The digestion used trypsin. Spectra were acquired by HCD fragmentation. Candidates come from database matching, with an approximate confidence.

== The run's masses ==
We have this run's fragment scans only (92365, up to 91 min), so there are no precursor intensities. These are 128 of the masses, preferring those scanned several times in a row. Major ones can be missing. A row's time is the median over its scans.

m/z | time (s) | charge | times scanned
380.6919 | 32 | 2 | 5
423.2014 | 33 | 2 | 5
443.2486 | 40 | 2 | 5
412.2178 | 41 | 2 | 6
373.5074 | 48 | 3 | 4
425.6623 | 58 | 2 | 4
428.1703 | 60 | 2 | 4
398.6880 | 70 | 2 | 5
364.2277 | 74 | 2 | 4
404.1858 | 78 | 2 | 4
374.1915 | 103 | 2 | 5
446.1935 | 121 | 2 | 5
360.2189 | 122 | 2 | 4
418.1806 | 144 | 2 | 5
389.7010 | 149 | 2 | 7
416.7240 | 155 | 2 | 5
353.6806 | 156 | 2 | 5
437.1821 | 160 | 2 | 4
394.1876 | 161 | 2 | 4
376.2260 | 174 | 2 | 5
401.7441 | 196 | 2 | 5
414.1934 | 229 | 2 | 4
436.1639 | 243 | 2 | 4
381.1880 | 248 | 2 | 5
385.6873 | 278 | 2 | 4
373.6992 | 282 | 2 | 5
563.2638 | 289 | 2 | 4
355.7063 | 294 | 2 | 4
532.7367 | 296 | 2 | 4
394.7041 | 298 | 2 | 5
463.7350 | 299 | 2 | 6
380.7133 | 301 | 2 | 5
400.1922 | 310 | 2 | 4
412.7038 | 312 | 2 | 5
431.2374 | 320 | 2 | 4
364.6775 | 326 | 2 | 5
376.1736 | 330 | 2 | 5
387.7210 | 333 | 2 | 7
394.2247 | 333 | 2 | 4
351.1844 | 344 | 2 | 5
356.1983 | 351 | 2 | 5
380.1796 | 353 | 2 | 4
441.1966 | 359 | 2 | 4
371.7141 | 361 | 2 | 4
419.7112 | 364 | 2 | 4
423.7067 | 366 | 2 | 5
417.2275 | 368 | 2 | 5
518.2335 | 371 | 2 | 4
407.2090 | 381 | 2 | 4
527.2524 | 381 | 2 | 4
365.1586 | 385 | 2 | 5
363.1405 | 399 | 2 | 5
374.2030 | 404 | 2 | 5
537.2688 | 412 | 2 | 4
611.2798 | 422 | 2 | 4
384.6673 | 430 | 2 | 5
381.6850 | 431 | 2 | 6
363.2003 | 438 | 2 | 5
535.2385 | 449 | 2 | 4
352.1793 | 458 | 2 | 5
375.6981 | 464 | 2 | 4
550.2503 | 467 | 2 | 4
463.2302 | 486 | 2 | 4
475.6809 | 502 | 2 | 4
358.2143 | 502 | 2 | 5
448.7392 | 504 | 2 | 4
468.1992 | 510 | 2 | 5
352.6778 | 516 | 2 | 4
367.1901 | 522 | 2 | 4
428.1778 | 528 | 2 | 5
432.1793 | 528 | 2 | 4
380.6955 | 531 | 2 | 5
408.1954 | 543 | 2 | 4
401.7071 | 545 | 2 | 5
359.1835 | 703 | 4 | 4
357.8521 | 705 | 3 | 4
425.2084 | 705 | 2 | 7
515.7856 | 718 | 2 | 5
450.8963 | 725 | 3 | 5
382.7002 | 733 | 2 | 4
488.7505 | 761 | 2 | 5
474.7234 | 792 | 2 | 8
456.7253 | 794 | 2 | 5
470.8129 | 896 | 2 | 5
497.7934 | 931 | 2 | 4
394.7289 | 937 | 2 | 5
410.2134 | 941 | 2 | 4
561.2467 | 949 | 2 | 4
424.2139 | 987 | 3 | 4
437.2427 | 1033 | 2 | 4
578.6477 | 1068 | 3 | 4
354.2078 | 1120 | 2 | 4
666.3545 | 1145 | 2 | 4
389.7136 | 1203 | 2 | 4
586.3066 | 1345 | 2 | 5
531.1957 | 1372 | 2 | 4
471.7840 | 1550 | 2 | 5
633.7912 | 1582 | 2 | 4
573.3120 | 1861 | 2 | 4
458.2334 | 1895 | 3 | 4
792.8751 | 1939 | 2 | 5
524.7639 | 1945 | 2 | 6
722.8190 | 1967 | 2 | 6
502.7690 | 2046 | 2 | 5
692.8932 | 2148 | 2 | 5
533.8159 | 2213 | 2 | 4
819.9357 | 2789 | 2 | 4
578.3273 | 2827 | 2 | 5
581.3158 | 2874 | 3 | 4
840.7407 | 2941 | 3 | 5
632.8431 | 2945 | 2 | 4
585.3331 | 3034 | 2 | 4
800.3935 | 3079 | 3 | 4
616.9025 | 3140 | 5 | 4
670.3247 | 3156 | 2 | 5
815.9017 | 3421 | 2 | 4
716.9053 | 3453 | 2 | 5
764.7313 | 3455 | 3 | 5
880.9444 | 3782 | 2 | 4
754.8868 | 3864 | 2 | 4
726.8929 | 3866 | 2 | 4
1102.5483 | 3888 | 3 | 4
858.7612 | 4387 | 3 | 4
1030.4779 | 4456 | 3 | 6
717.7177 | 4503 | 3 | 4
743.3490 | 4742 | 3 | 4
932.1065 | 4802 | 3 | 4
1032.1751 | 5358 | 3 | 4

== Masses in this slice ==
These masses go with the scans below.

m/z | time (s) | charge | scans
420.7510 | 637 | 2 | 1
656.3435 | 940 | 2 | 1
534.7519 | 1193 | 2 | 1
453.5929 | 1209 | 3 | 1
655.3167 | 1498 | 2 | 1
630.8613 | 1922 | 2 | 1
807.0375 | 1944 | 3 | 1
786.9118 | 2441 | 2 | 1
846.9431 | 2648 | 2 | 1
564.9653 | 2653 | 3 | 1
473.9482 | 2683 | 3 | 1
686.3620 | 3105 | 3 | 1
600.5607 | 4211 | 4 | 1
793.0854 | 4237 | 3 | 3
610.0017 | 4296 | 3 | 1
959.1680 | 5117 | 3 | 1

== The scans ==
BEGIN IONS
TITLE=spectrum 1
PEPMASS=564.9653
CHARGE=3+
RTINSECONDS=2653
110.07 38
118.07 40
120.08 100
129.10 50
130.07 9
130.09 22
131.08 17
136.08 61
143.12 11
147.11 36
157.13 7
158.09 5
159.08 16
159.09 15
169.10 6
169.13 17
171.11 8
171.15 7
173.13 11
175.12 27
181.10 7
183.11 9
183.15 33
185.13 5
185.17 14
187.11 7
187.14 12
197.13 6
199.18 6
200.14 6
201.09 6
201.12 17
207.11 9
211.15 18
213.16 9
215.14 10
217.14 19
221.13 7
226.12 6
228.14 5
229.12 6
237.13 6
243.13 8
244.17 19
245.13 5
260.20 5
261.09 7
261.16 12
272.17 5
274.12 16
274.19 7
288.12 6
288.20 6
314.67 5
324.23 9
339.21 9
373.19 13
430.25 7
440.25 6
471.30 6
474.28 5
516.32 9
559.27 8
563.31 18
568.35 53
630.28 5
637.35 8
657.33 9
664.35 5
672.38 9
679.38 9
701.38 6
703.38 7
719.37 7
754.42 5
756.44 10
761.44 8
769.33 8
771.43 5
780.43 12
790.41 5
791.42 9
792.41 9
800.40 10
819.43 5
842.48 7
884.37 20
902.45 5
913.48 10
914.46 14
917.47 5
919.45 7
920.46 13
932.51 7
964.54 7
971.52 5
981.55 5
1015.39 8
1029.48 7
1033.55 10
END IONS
Fragment assignments:
- imm Y, 136.08
- y1-NH3, 158.09
- y1, 175.12
- y2, 274.19
- y4, 516.32
- b5, 630.28
- y5, 679.38
- y6, 780.43
- b7, 800.40
- b8, 913.48
- y8, 964.54
Peptide matches:
  KEDQEVALTYLEVR (confidence 90%)
Probably mixed in: SAEAVLEWPK, charge 2, m/z 565.30; its peaks: y1 147.11, b2 159.08, y2 244.17, b3 288.12, y3 430.25, y5 672.38, y7 842.48, y8 971.52

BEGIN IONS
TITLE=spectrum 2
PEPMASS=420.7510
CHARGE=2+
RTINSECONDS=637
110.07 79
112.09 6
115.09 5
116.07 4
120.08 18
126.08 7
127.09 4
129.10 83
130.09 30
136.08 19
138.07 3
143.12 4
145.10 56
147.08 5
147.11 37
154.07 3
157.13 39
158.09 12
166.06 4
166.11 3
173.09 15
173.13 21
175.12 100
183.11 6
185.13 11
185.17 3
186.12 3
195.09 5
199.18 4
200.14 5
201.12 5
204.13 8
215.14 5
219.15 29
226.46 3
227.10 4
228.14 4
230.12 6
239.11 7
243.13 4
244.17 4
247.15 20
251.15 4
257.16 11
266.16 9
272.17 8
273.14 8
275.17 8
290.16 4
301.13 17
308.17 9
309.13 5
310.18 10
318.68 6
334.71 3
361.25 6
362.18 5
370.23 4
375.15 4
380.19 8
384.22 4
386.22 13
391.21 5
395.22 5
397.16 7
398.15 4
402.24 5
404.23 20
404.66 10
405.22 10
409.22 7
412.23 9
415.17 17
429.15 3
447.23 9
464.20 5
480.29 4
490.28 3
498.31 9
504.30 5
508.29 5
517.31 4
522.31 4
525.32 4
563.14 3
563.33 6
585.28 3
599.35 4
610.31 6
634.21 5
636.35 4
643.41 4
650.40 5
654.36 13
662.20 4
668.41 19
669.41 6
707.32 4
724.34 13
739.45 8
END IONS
Fragment assignments:
- imm H, 110.07
- y1-H2O, 129.10
- y1-NH3, 130.09
- a2, 145.10
- y1, 147.11
- b2, 173.09
- b3, 230.12
- int. GIH, 308.17
- y6²⁺, 334.71
- y3, 361.25
- y7²⁺, 370.23
- int. GIHT, 409.22
- precursor-NH3²⁺, 412.23
- y4-H2O, 480.29
- y4, 498.31
- y6-H2O, 650.40
- y6, 668.41
- y7, 739.45
Peptide matches:
  TAGIHTLK (confidence 98%)

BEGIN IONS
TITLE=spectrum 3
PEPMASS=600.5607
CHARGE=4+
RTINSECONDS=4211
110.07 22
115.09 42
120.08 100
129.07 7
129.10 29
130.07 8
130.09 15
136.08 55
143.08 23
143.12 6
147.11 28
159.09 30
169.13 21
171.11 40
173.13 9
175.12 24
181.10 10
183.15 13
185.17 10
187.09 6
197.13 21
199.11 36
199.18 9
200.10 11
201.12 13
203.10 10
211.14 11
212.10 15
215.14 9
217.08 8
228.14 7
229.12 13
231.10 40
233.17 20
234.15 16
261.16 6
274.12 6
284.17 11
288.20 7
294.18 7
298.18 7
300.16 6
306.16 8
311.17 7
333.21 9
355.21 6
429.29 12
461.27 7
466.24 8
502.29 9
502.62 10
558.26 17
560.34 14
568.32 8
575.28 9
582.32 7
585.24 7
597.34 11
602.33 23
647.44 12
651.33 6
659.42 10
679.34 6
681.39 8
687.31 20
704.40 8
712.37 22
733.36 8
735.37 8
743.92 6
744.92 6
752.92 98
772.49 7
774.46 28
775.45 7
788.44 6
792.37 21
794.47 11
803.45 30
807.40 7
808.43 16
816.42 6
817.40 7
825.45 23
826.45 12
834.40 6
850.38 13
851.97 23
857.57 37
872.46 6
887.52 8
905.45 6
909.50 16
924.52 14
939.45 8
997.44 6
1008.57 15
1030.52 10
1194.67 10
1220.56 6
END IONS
Fragment assignments:
- imm H, 110.07
- a2, 115.09
- y1-H2O, 129.10
- y1-NH3, 130.09
- b2, 143.08
- y1, 147.11
- imm W, 159.09
- b3, 200.10
- y2, 284.17
- y3, 355.21
- y5, 597.34
- y6, 712.37
- y7-NH3, 808.43
- y7, 825.45
- y8, 924.52
Peptide matches:
  AAGASWIQLDEPTLVLDLEAHK, carrying a sodium ion in place of a proton (+21.982 Da) at an undetermined site (confidence 40%)

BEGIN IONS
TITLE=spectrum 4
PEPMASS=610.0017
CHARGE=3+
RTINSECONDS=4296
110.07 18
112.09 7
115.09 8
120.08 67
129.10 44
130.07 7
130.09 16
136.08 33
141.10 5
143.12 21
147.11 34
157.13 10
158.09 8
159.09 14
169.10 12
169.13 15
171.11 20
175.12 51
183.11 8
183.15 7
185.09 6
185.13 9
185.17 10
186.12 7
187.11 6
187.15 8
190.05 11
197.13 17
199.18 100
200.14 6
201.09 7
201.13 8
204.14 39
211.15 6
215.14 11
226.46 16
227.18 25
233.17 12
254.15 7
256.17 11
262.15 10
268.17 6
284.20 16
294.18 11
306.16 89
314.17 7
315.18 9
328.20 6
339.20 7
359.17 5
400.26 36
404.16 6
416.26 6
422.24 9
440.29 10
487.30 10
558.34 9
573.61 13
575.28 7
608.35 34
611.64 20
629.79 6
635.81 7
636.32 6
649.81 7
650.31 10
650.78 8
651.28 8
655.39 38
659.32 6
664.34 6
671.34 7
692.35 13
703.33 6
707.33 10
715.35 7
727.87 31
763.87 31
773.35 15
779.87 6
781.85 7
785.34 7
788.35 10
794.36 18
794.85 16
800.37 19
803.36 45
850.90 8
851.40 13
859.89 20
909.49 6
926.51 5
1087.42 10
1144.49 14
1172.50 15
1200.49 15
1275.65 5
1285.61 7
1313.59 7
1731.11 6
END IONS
Fragment assignments:
- imm R-NH3, 112.09
- imm F, 120.08
- a2, 129.10
- y1-NH3, 158.09
- y1, 175.12
- b3, 256.17
- y7²⁺, 328.20
- y4, 416.26
- b5, 440.29
- y5, 487.30
- y6, 558.34
- y7, 655.39
- y10-NH3, 909.49
- y10, 926.51
- y13, 1275.65
Peptide matches:
  GVVIAIFDSGVDPAAAGLR (confidence 99%)

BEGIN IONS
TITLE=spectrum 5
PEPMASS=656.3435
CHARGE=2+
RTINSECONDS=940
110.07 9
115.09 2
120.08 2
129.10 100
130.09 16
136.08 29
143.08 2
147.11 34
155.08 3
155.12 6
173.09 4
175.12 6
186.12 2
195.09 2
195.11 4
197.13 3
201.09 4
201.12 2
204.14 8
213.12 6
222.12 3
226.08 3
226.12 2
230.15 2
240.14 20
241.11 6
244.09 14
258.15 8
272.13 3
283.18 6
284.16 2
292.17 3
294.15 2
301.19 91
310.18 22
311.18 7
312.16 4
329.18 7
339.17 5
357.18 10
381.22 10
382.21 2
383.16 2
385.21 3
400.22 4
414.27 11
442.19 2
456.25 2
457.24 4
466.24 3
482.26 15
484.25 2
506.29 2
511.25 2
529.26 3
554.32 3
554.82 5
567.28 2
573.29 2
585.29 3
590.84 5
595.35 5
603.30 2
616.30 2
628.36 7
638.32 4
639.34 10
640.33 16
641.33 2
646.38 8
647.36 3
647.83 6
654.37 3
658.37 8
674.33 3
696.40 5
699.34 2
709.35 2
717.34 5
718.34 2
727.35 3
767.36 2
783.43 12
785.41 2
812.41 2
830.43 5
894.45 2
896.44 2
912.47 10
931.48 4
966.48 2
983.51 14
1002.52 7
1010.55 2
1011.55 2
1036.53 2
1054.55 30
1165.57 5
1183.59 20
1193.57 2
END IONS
Fragment assignments:
- int. AA-CO, 115.09
- y1-H2O, 129.10
- y1-NH3, 130.09
- imm Y, 136.08
- int. AA, 143.08
- y1, 147.11
- int. TA-H2O, 155.08
- int. TA, 173.09
- int. EA, 201.09
- a2, 230.15
- b2-H2O, 240.14
- b2-NH3, 241.11
- b2, 258.15
- int. EAA, 272.13
- y2-H2O, 292.17
- a3, 301.19
- y2, 310.18
- b3-H2O, 311.18
- b3-NH3, 312.16
- b3, 329.18
- y3, 381.22
- b4-H2O, 382.21
- b4, 400.22
- b9-H2O²⁺, 457.24
- b9²⁺, 466.24
- y4, 482.26
- b5-H2O, 511.25
- b5, 529.26
- y5, 595.35
- b6, 616.30
- precursor-NH3²⁺, 647.83
- y6, 696.40
- b7-H2O, 699.34
- b7, 717.34
- y7, 783.43
- b8-H2O, 812.41
- b8, 830.43
- y8-H2O, 894.45
- y8, 912.47
- b9, 931.48
- y9-NH3, 966.48
- y9, 983.51
- b10, 1002.52
- y10-H2O, 1036.53
- y10, 1054.55
- b11, 1165.57
- y11, 1183.59
Peptide matches:
  KEAAESTLTAYK (confidence 99%)

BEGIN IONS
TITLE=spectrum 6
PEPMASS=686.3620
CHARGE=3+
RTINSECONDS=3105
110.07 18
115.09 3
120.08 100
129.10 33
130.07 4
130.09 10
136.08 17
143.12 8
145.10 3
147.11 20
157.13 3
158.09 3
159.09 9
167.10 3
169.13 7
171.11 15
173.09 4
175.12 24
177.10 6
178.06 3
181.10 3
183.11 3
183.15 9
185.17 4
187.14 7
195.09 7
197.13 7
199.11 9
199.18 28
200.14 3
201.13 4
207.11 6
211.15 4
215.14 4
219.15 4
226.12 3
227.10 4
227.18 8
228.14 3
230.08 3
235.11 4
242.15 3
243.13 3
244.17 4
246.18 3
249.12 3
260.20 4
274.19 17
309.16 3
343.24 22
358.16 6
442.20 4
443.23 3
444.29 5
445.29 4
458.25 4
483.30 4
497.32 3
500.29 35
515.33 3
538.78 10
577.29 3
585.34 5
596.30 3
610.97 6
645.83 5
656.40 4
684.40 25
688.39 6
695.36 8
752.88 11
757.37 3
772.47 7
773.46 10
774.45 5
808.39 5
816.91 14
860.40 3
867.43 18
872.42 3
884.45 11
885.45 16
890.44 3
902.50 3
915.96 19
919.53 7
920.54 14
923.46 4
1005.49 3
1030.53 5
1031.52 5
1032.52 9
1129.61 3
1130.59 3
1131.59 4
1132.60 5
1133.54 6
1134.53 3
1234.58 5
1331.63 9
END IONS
Fragment assignments:
- imm F, 120.08
- y1-NH3, 158.09
- y1, 175.12
- a2, 199.18
- b2, 227.18
- y2, 274.19
- int. PTQD, 442.20
- y4, 500.29
- y9²⁺, 538.78
- y10²⁺, 596.30
- y16³⁺, 610.97
- y11²⁺, 645.83
- y12²⁺, 695.36
- y13²⁺, 752.88
- y14-NH3²⁺, 808.39
- y14²⁺, 816.91
- y15²⁺, 867.43
- y16²⁺, 915.96
Peptide matches:
  LIPTQDVVDSAFRDPEVR (confidence 99%)

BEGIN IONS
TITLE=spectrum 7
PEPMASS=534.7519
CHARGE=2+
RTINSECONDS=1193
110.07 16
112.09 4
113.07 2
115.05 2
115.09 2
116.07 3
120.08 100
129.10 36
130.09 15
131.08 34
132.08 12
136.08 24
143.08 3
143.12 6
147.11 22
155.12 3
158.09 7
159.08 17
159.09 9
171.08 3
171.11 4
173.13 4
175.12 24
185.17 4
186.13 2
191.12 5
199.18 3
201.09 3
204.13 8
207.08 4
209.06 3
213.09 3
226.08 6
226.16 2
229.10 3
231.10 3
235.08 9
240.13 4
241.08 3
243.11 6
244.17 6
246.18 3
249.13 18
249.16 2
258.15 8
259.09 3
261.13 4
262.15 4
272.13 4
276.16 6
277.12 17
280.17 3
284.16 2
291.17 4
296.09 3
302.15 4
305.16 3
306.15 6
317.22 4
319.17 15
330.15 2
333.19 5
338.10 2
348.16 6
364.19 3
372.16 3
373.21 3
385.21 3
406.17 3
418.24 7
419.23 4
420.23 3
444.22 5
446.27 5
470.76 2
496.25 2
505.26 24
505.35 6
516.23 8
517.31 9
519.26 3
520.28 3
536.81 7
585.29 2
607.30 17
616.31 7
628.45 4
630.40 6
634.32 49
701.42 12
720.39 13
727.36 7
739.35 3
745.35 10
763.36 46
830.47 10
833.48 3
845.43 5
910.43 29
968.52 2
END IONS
Fragment assignments:
- imm R-NH3, 112.09
- imm F, 120.08
- a2, 131.08
- y1-NH3, 158.09
- b2, 159.08
- y1, 175.12
- int. EE-CO, 231.10
- int. EE-H2O, 241.08
- int. FE-CO, 249.13
- int. EE, 259.09
- y2, 262.15
- int. FE, 277.12
- y3-NH3, 302.15
- b3, 306.15
- y3, 319.17
- int. FEE, 406.17
- y4, 418.24
- y6-H2O, 616.31
- y6, 634.32
- y7-H2O, 745.35
- y7, 763.36
- y8, 910.43
Peptide matches:
  SAFEESVGSR (confidence 99%)
Probably mixed in: M[Oxidation]SILSTAGSGK, charge 2, m/z 534.27; its peaks: y1 147.11, y2 204.13, b2 235.08, y3 291.17, b3 348.16, y6 520.28, y8 720.39, y9 833.48

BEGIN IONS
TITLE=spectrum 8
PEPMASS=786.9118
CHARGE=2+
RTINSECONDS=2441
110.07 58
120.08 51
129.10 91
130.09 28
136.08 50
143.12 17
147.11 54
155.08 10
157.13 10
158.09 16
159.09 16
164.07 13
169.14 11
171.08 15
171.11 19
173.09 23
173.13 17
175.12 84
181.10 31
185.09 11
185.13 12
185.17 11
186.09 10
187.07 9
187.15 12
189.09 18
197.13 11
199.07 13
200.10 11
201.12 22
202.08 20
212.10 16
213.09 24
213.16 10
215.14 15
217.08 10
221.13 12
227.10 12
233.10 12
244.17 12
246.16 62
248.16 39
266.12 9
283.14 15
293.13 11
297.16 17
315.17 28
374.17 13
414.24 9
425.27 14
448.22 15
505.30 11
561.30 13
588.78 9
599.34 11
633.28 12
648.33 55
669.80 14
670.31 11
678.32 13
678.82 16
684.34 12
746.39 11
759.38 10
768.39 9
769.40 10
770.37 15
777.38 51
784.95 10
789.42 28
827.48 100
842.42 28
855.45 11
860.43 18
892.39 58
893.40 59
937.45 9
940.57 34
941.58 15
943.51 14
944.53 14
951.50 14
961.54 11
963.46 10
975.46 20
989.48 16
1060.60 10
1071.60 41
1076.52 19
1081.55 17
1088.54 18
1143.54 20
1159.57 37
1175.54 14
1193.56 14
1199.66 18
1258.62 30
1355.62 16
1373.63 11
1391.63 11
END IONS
Fragment assignments:
- y1-NH3, 158.09
- b2-H2O, 171.08
- y1, 175.12
- b2, 189.09
- b4, 374.17
- y7²⁺, 414.24
- y7, 827.48
- y8, 940.57
- y9, 1071.60
- y10, 1199.66
Peptide matches:
  TSNAQMLPTNVQLR (confidence 90%)

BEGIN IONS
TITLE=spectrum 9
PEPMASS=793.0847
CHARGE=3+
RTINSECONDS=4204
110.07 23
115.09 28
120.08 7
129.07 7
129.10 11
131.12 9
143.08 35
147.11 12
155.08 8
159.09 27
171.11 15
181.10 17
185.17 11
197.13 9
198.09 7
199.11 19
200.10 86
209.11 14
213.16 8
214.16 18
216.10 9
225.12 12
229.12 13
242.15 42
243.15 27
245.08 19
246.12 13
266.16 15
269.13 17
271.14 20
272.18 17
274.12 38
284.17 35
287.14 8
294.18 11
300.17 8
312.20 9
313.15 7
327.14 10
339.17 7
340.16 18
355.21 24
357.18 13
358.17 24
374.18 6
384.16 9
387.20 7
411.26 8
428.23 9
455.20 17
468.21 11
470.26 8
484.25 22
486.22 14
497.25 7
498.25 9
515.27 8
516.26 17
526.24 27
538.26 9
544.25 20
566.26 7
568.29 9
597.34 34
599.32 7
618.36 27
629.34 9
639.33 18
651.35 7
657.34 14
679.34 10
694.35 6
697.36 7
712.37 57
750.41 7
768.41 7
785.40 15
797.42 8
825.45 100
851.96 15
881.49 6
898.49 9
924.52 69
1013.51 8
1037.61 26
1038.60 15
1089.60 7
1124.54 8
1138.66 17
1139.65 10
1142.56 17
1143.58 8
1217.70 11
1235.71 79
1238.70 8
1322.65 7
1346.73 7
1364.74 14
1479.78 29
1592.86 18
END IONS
Fragment assignments:
- imm H, 110.07
- a2, 115.09
- int. AG, 129.07
- y1-H2O, 129.10
- b2, 143.08
- y1, 147.11
- imm W, 159.09
- int. PT-CO, 171.11
- int. PT-H2O, 181.10
- int. LV-CO, 185.17
- int. GAS-H2O, 198.09
- int. PT, 199.11
- b3, 200.10
- int. AH, 209.11
- int. LV, 213.16
- int. IQ-CO, 214.16
- int. GAS, 216.10
- int. LD, 229.12
- int. IQ, 242.15
- a4, 243.15
- int. DE, 245.08
- int. SW-CO, 246.12
- y2-H2O, 266.16
- b4, 271.14
- int. WI-CO, 272.18
- int. SW, 274.12
- y2, 284.17
- int. AGAS, 287.14
- int. WI, 300.17
- y3, 355.21
- int. QLD, 357.18
- b5, 358.17
- int. SWI, 387.20
- int. PTLV, 411.26
- int. WIQ, 428.23
- y4, 484.25
- int. QLDE, 486.22
- int. SWIQ, 515.27
- a6, 516.26
- b6-H2O, 526.24
- b6, 544.25
- y5, 597.34
- y11²⁺, 618.36
- a7, 629.34
- b7-H2O, 639.33
- b7, 657.34
- y6-H2O, 694.35
- y6, 712.37
- b8, 785.40
- y7, 825.45
- y15-H2O²⁺, 851.96
- b9, 898.49
- y8, 924.52
- b10, 1013.51
- y9, 1037.61
- b11-H2O, 1124.54
- y10, 1138.66
- b11, 1142.56
- y11-H2O, 1217.70
- y11, 1235.71
- b13-H2O, 1322.65
- y12-H2O, 1346.73
- y12, 1364.74
- y13, 1479.78
- y14, 1592.86
Peptide matches:
  AAGASWIQLDEPTLVLDLEAHK (confidence 99%)

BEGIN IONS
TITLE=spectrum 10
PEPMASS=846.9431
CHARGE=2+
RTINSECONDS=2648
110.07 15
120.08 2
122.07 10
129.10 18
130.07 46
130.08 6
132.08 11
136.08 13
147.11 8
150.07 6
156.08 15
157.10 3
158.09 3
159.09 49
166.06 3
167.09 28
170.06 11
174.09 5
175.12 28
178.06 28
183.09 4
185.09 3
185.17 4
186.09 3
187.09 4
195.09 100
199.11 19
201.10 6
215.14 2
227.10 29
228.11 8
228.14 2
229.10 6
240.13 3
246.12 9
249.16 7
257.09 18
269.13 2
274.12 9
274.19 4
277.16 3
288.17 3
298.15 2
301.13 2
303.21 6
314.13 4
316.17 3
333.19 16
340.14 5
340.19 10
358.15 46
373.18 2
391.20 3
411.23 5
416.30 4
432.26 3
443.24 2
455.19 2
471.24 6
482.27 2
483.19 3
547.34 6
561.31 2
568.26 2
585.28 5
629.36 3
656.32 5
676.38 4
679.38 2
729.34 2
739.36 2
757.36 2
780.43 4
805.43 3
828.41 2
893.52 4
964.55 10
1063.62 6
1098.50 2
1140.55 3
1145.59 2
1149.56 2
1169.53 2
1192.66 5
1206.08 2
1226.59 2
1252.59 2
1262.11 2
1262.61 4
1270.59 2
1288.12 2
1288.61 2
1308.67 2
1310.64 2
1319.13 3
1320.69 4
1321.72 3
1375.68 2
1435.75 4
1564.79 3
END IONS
The same neutral mass as scan 1, at another charge and at about the same time. The peaks in common include that scan's y1, y2, y5, y6 and y8.
Fragment assignments:
- imm Y, 136.08
- y1-NH3, 158.09
- y1, 175.12
- b2-H2O, 240.13
- y2, 274.19
- y5, 679.38
- b6, 729.34
- y6, 780.43
- y7, 893.52
- y8, 964.55
- y9, 1063.62
- y10, 1192.66
- y12, 1435.75
- y13, 1564.79
Peptide matches:
  KEDQEVALTYLEVR (confidence 90%)

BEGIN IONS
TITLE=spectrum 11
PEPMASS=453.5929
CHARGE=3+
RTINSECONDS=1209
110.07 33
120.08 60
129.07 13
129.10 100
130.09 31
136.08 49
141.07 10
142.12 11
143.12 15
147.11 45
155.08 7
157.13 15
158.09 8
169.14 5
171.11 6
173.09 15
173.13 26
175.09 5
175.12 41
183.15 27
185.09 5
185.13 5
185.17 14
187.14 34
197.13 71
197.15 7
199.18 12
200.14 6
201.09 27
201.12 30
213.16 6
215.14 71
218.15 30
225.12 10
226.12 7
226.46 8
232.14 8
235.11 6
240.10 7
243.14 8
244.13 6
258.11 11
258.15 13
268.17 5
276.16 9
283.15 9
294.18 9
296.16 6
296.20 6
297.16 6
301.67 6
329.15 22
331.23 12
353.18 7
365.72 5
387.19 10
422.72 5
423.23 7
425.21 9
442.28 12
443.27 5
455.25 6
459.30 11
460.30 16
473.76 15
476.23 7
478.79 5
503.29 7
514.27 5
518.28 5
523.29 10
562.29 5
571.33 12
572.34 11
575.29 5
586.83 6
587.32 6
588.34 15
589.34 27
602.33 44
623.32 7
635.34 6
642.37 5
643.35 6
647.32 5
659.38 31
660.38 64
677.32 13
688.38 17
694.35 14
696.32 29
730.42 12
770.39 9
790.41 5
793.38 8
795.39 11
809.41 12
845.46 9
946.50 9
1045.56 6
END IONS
Fragment assignments:
- y1-NH3, 158.09
- a2, 173.13
- y1, 175.12
- b2, 201.12
- y4-H2O²⁺, 244.13
- b3-H2O, 296.20
- y5²⁺, 301.67
- y6²⁺, 365.72
- y7²⁺, 423.23
- y8²⁺, 473.76
- y9-H2O²⁺, 514.27
- y9²⁺, 523.29
- y5, 602.33
- y6, 730.42
- y7, 845.46
- y8, 946.50
- y9, 1045.56
Peptide matches:
  LSIVTDKPQTTR (confidence 99%)

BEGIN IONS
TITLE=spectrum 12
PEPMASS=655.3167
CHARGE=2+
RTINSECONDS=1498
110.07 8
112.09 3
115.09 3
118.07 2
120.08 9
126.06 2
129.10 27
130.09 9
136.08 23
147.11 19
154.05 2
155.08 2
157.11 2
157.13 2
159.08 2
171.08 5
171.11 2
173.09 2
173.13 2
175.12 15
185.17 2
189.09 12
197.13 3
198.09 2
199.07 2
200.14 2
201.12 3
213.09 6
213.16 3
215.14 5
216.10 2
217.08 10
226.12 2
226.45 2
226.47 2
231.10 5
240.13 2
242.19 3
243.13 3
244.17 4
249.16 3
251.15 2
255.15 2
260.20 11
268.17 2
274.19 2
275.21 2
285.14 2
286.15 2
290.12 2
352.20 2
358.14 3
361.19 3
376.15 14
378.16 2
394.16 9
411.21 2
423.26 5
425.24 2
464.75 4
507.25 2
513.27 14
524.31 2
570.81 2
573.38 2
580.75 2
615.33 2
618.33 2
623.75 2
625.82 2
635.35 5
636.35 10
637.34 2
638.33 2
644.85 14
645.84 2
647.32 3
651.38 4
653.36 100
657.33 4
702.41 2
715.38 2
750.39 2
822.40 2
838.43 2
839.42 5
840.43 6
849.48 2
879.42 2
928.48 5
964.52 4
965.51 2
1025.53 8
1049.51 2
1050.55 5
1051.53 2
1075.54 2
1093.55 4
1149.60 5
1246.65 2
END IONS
Fragment assignments:
- imm F, 120.08
- y1-H2O, 129.10
- y1-NH3, 130.09
- y1, 147.11
- a2, 189.09
- b2-H2O, 199.07
- b2, 217.08
- y2, 275.21
- y7²⁺, 425.24
- y5, 573.38
- y6, 702.41
- y7, 849.48
- y8, 964.52
- y9-H2O, 1075.54
- y9, 1093.55
Peptide matches:
  SEEDFENALKK (confidence 99%)

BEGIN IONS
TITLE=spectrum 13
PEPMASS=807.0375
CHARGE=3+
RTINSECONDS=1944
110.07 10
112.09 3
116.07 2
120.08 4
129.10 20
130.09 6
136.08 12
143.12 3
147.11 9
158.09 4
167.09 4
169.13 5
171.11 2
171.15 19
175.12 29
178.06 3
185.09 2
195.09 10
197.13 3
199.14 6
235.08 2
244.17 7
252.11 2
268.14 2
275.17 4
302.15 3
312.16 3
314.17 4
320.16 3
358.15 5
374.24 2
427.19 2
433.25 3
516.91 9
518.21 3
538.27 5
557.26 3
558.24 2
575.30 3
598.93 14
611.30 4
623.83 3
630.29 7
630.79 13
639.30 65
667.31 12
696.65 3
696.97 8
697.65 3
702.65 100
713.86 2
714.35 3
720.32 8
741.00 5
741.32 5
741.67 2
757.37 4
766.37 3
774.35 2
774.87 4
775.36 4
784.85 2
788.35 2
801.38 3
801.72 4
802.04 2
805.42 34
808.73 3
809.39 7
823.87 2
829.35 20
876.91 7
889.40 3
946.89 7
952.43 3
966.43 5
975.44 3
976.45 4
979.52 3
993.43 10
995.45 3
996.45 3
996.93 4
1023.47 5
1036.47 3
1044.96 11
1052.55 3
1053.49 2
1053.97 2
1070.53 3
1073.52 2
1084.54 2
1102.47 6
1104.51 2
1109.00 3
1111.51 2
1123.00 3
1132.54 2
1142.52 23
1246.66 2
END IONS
Fragment assignments:
- imm R-NH3, 112.09
- imm F, 120.08
- y1-NH3, 158.09
- a2, 171.15
- y1, 175.12
- b2, 199.14
- int. VDP, 312.16
- b3, 314.17
- int. DPVD, 427.19
- y4, 538.27
- y10-H2O²⁺, 630.29
- y10-NH3²⁺, 630.79
- y10²⁺, 639.30
- y5, 667.31
- y17³⁺, 702.65
- b12²⁺, 713.86
- y18³⁺, 741.00
- y12²⁺, 774.87
- precursor-NH3³⁺, 801.38
- y13-NH3²⁺, 823.87
- b15²⁺, 876.91
- y14-NH3²⁺, 889.40
- y15-NH3²⁺, 946.89
- y8-H2O, 975.44
- y8, 993.43
- y16-NH3²⁺, 996.45
- y17-NH3²⁺, 1044.96
- y17²⁺, 1053.49
- y18-NH3²⁺, 1102.47
- b19²⁺, 1123.00
- b10, 1142.52
Peptide matches:
  VVDPVDMDRDQRPNDEFSER (confidence 90%)

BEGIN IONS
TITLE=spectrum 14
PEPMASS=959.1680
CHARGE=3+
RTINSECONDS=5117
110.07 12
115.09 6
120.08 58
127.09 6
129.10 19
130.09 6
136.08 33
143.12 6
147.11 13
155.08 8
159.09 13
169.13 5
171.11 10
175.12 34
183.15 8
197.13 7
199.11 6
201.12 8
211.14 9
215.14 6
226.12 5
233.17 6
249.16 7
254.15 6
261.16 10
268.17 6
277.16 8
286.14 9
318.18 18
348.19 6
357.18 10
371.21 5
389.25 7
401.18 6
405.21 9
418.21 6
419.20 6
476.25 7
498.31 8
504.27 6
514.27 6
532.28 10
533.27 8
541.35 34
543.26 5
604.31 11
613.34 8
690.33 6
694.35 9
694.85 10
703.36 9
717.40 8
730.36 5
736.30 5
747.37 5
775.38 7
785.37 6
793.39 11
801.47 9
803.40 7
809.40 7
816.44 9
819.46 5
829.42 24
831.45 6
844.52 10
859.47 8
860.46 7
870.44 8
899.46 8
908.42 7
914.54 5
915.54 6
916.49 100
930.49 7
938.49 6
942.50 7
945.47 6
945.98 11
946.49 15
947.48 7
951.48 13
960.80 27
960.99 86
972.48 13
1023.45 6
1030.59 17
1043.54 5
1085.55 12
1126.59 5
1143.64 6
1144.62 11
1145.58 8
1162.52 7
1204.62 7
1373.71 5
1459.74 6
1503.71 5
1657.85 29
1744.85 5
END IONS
Fragment assignments:
- imm F, 120.08
- y1-H2O, 129.10
- y1-NH3, 130.09
- imm Y, 136.08
- y1, 147.11
- imm W, 159.09
- int. GVP, 254.15
- int. PTS, 286.14
- int. FLG, 318.18
- int. LAW, 371.21
- y3-H2O, 405.21
- y12²⁺, 730.36
- y6, 809.40
- y14²⁺, 829.42
- y15-NH3²⁺, 870.44
- y7, 972.48
- y8, 1085.55
- y12, 1459.74
- y14, 1657.85
Peptide matches:
  FNGLAWLFLGVPTSSSLLYKEEFEK (confidence 75%)
  FNGLAWLFLGVPTSSSLIYKEEFEK (confidence 15%)

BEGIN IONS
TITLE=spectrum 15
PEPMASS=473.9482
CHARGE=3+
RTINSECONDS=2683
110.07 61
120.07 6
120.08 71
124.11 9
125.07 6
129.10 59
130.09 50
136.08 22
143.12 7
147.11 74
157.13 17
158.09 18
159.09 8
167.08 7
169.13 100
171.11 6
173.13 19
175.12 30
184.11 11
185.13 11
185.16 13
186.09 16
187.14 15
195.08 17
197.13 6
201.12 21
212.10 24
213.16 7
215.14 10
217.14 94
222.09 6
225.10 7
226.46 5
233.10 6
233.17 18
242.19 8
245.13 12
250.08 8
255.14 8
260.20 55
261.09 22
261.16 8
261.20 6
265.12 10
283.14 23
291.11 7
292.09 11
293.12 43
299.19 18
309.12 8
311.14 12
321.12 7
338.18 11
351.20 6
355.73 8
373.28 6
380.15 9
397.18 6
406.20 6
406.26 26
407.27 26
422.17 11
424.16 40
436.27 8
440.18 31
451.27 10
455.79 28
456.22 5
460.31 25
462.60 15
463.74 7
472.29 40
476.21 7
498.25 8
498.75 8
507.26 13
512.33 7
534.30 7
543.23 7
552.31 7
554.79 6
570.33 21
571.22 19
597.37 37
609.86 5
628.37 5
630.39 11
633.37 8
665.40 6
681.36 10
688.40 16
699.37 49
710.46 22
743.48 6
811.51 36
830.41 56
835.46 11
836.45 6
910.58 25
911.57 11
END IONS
Fragment assignments:
- imm H, 110.07
- y1-H2O, 129.10
- y1-NH3, 130.09
- y1, 147.11
- a2, 184.11
- y3²⁺, 187.14
- b2-NH3, 195.08
- b2, 212.10
- y2-H2O, 242.19
- y2, 260.20
- int. PNA, 283.14
- y5²⁺, 299.19
- b3-NH3, 309.12
- int. LHS, 338.18
- y6²⁺, 355.73
- y3, 373.28
- b4-NH3, 380.15
- b4, 397.18
- y7²⁺, 406.26
- int. VTLH, 451.27
- y8²⁺, 455.79
- y4, 460.31
- y9²⁺, 512.33
- y5, 597.37
- b12-H2O²⁺, 628.37
- y6, 710.46
- y7, 811.51
- y8, 910.58
Peptide matches:
  NPNAIVTLHSLLK (confidence 99%)

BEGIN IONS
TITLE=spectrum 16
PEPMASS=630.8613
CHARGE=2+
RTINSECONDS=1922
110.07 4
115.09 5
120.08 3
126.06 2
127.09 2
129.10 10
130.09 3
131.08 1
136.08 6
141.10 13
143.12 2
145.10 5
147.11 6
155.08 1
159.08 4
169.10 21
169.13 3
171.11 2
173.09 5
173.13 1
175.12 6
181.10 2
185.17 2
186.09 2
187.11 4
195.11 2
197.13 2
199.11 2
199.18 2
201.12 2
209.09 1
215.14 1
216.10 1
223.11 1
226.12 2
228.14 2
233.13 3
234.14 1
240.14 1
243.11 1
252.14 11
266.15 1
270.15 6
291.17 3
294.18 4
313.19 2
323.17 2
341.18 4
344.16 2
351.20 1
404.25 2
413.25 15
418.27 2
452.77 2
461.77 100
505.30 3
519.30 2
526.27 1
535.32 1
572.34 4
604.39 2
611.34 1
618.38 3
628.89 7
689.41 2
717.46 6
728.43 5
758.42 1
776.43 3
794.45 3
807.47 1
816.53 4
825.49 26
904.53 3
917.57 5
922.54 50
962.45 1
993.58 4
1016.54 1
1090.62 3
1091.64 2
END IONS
Fragment assignments:
- y1-H2O, 129.10
- y1-NH3, 130.09
- a2, 131.08
- y1, 147.11
- b2, 159.08
- b3, 216.10
- b4, 344.16
- y4, 418.27
- y5, 505.30
- b6-H2O, 526.27
- y6, 618.38
- y7, 717.46
- y8, 816.53
- y9, 917.57
Peptide matches:
  TGGQTVVLSTGLK (confidence 90%)

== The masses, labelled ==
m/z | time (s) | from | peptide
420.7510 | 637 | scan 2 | TAGIHTLK
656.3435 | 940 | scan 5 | KEAAESTLTAYK
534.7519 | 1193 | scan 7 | SAFEESVGSR
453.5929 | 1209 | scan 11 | LSIVTDKPQTTR
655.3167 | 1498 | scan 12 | SEEDFENALKK
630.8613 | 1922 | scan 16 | TGGQTVVLSTGLK
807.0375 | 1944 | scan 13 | VVDPVDMDRDQRPNDEFSER
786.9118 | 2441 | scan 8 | TSNAQMLPTNVQLR
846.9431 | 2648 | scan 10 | KEDQEVALTYLEVR
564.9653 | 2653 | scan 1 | KEDQEVALTYLEVR
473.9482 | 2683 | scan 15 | NPNAIVTLHSLLK
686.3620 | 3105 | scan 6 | LIPTQDVVDSAFRDPEVR
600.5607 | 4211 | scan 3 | AAGASWIQLDEPTLVLDLEAHK with a sodium ion in place of a proton (+21.982 Da) (unlocalised) (only a guess)
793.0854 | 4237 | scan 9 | AAGASWIQLDEPTLVLDLEAHK
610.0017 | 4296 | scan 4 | GVVIAIFDSGVDPAAAGLR
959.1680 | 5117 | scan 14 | FNGLAWLFLGVPTSSSLLYKEEFEK (I or L uncertain)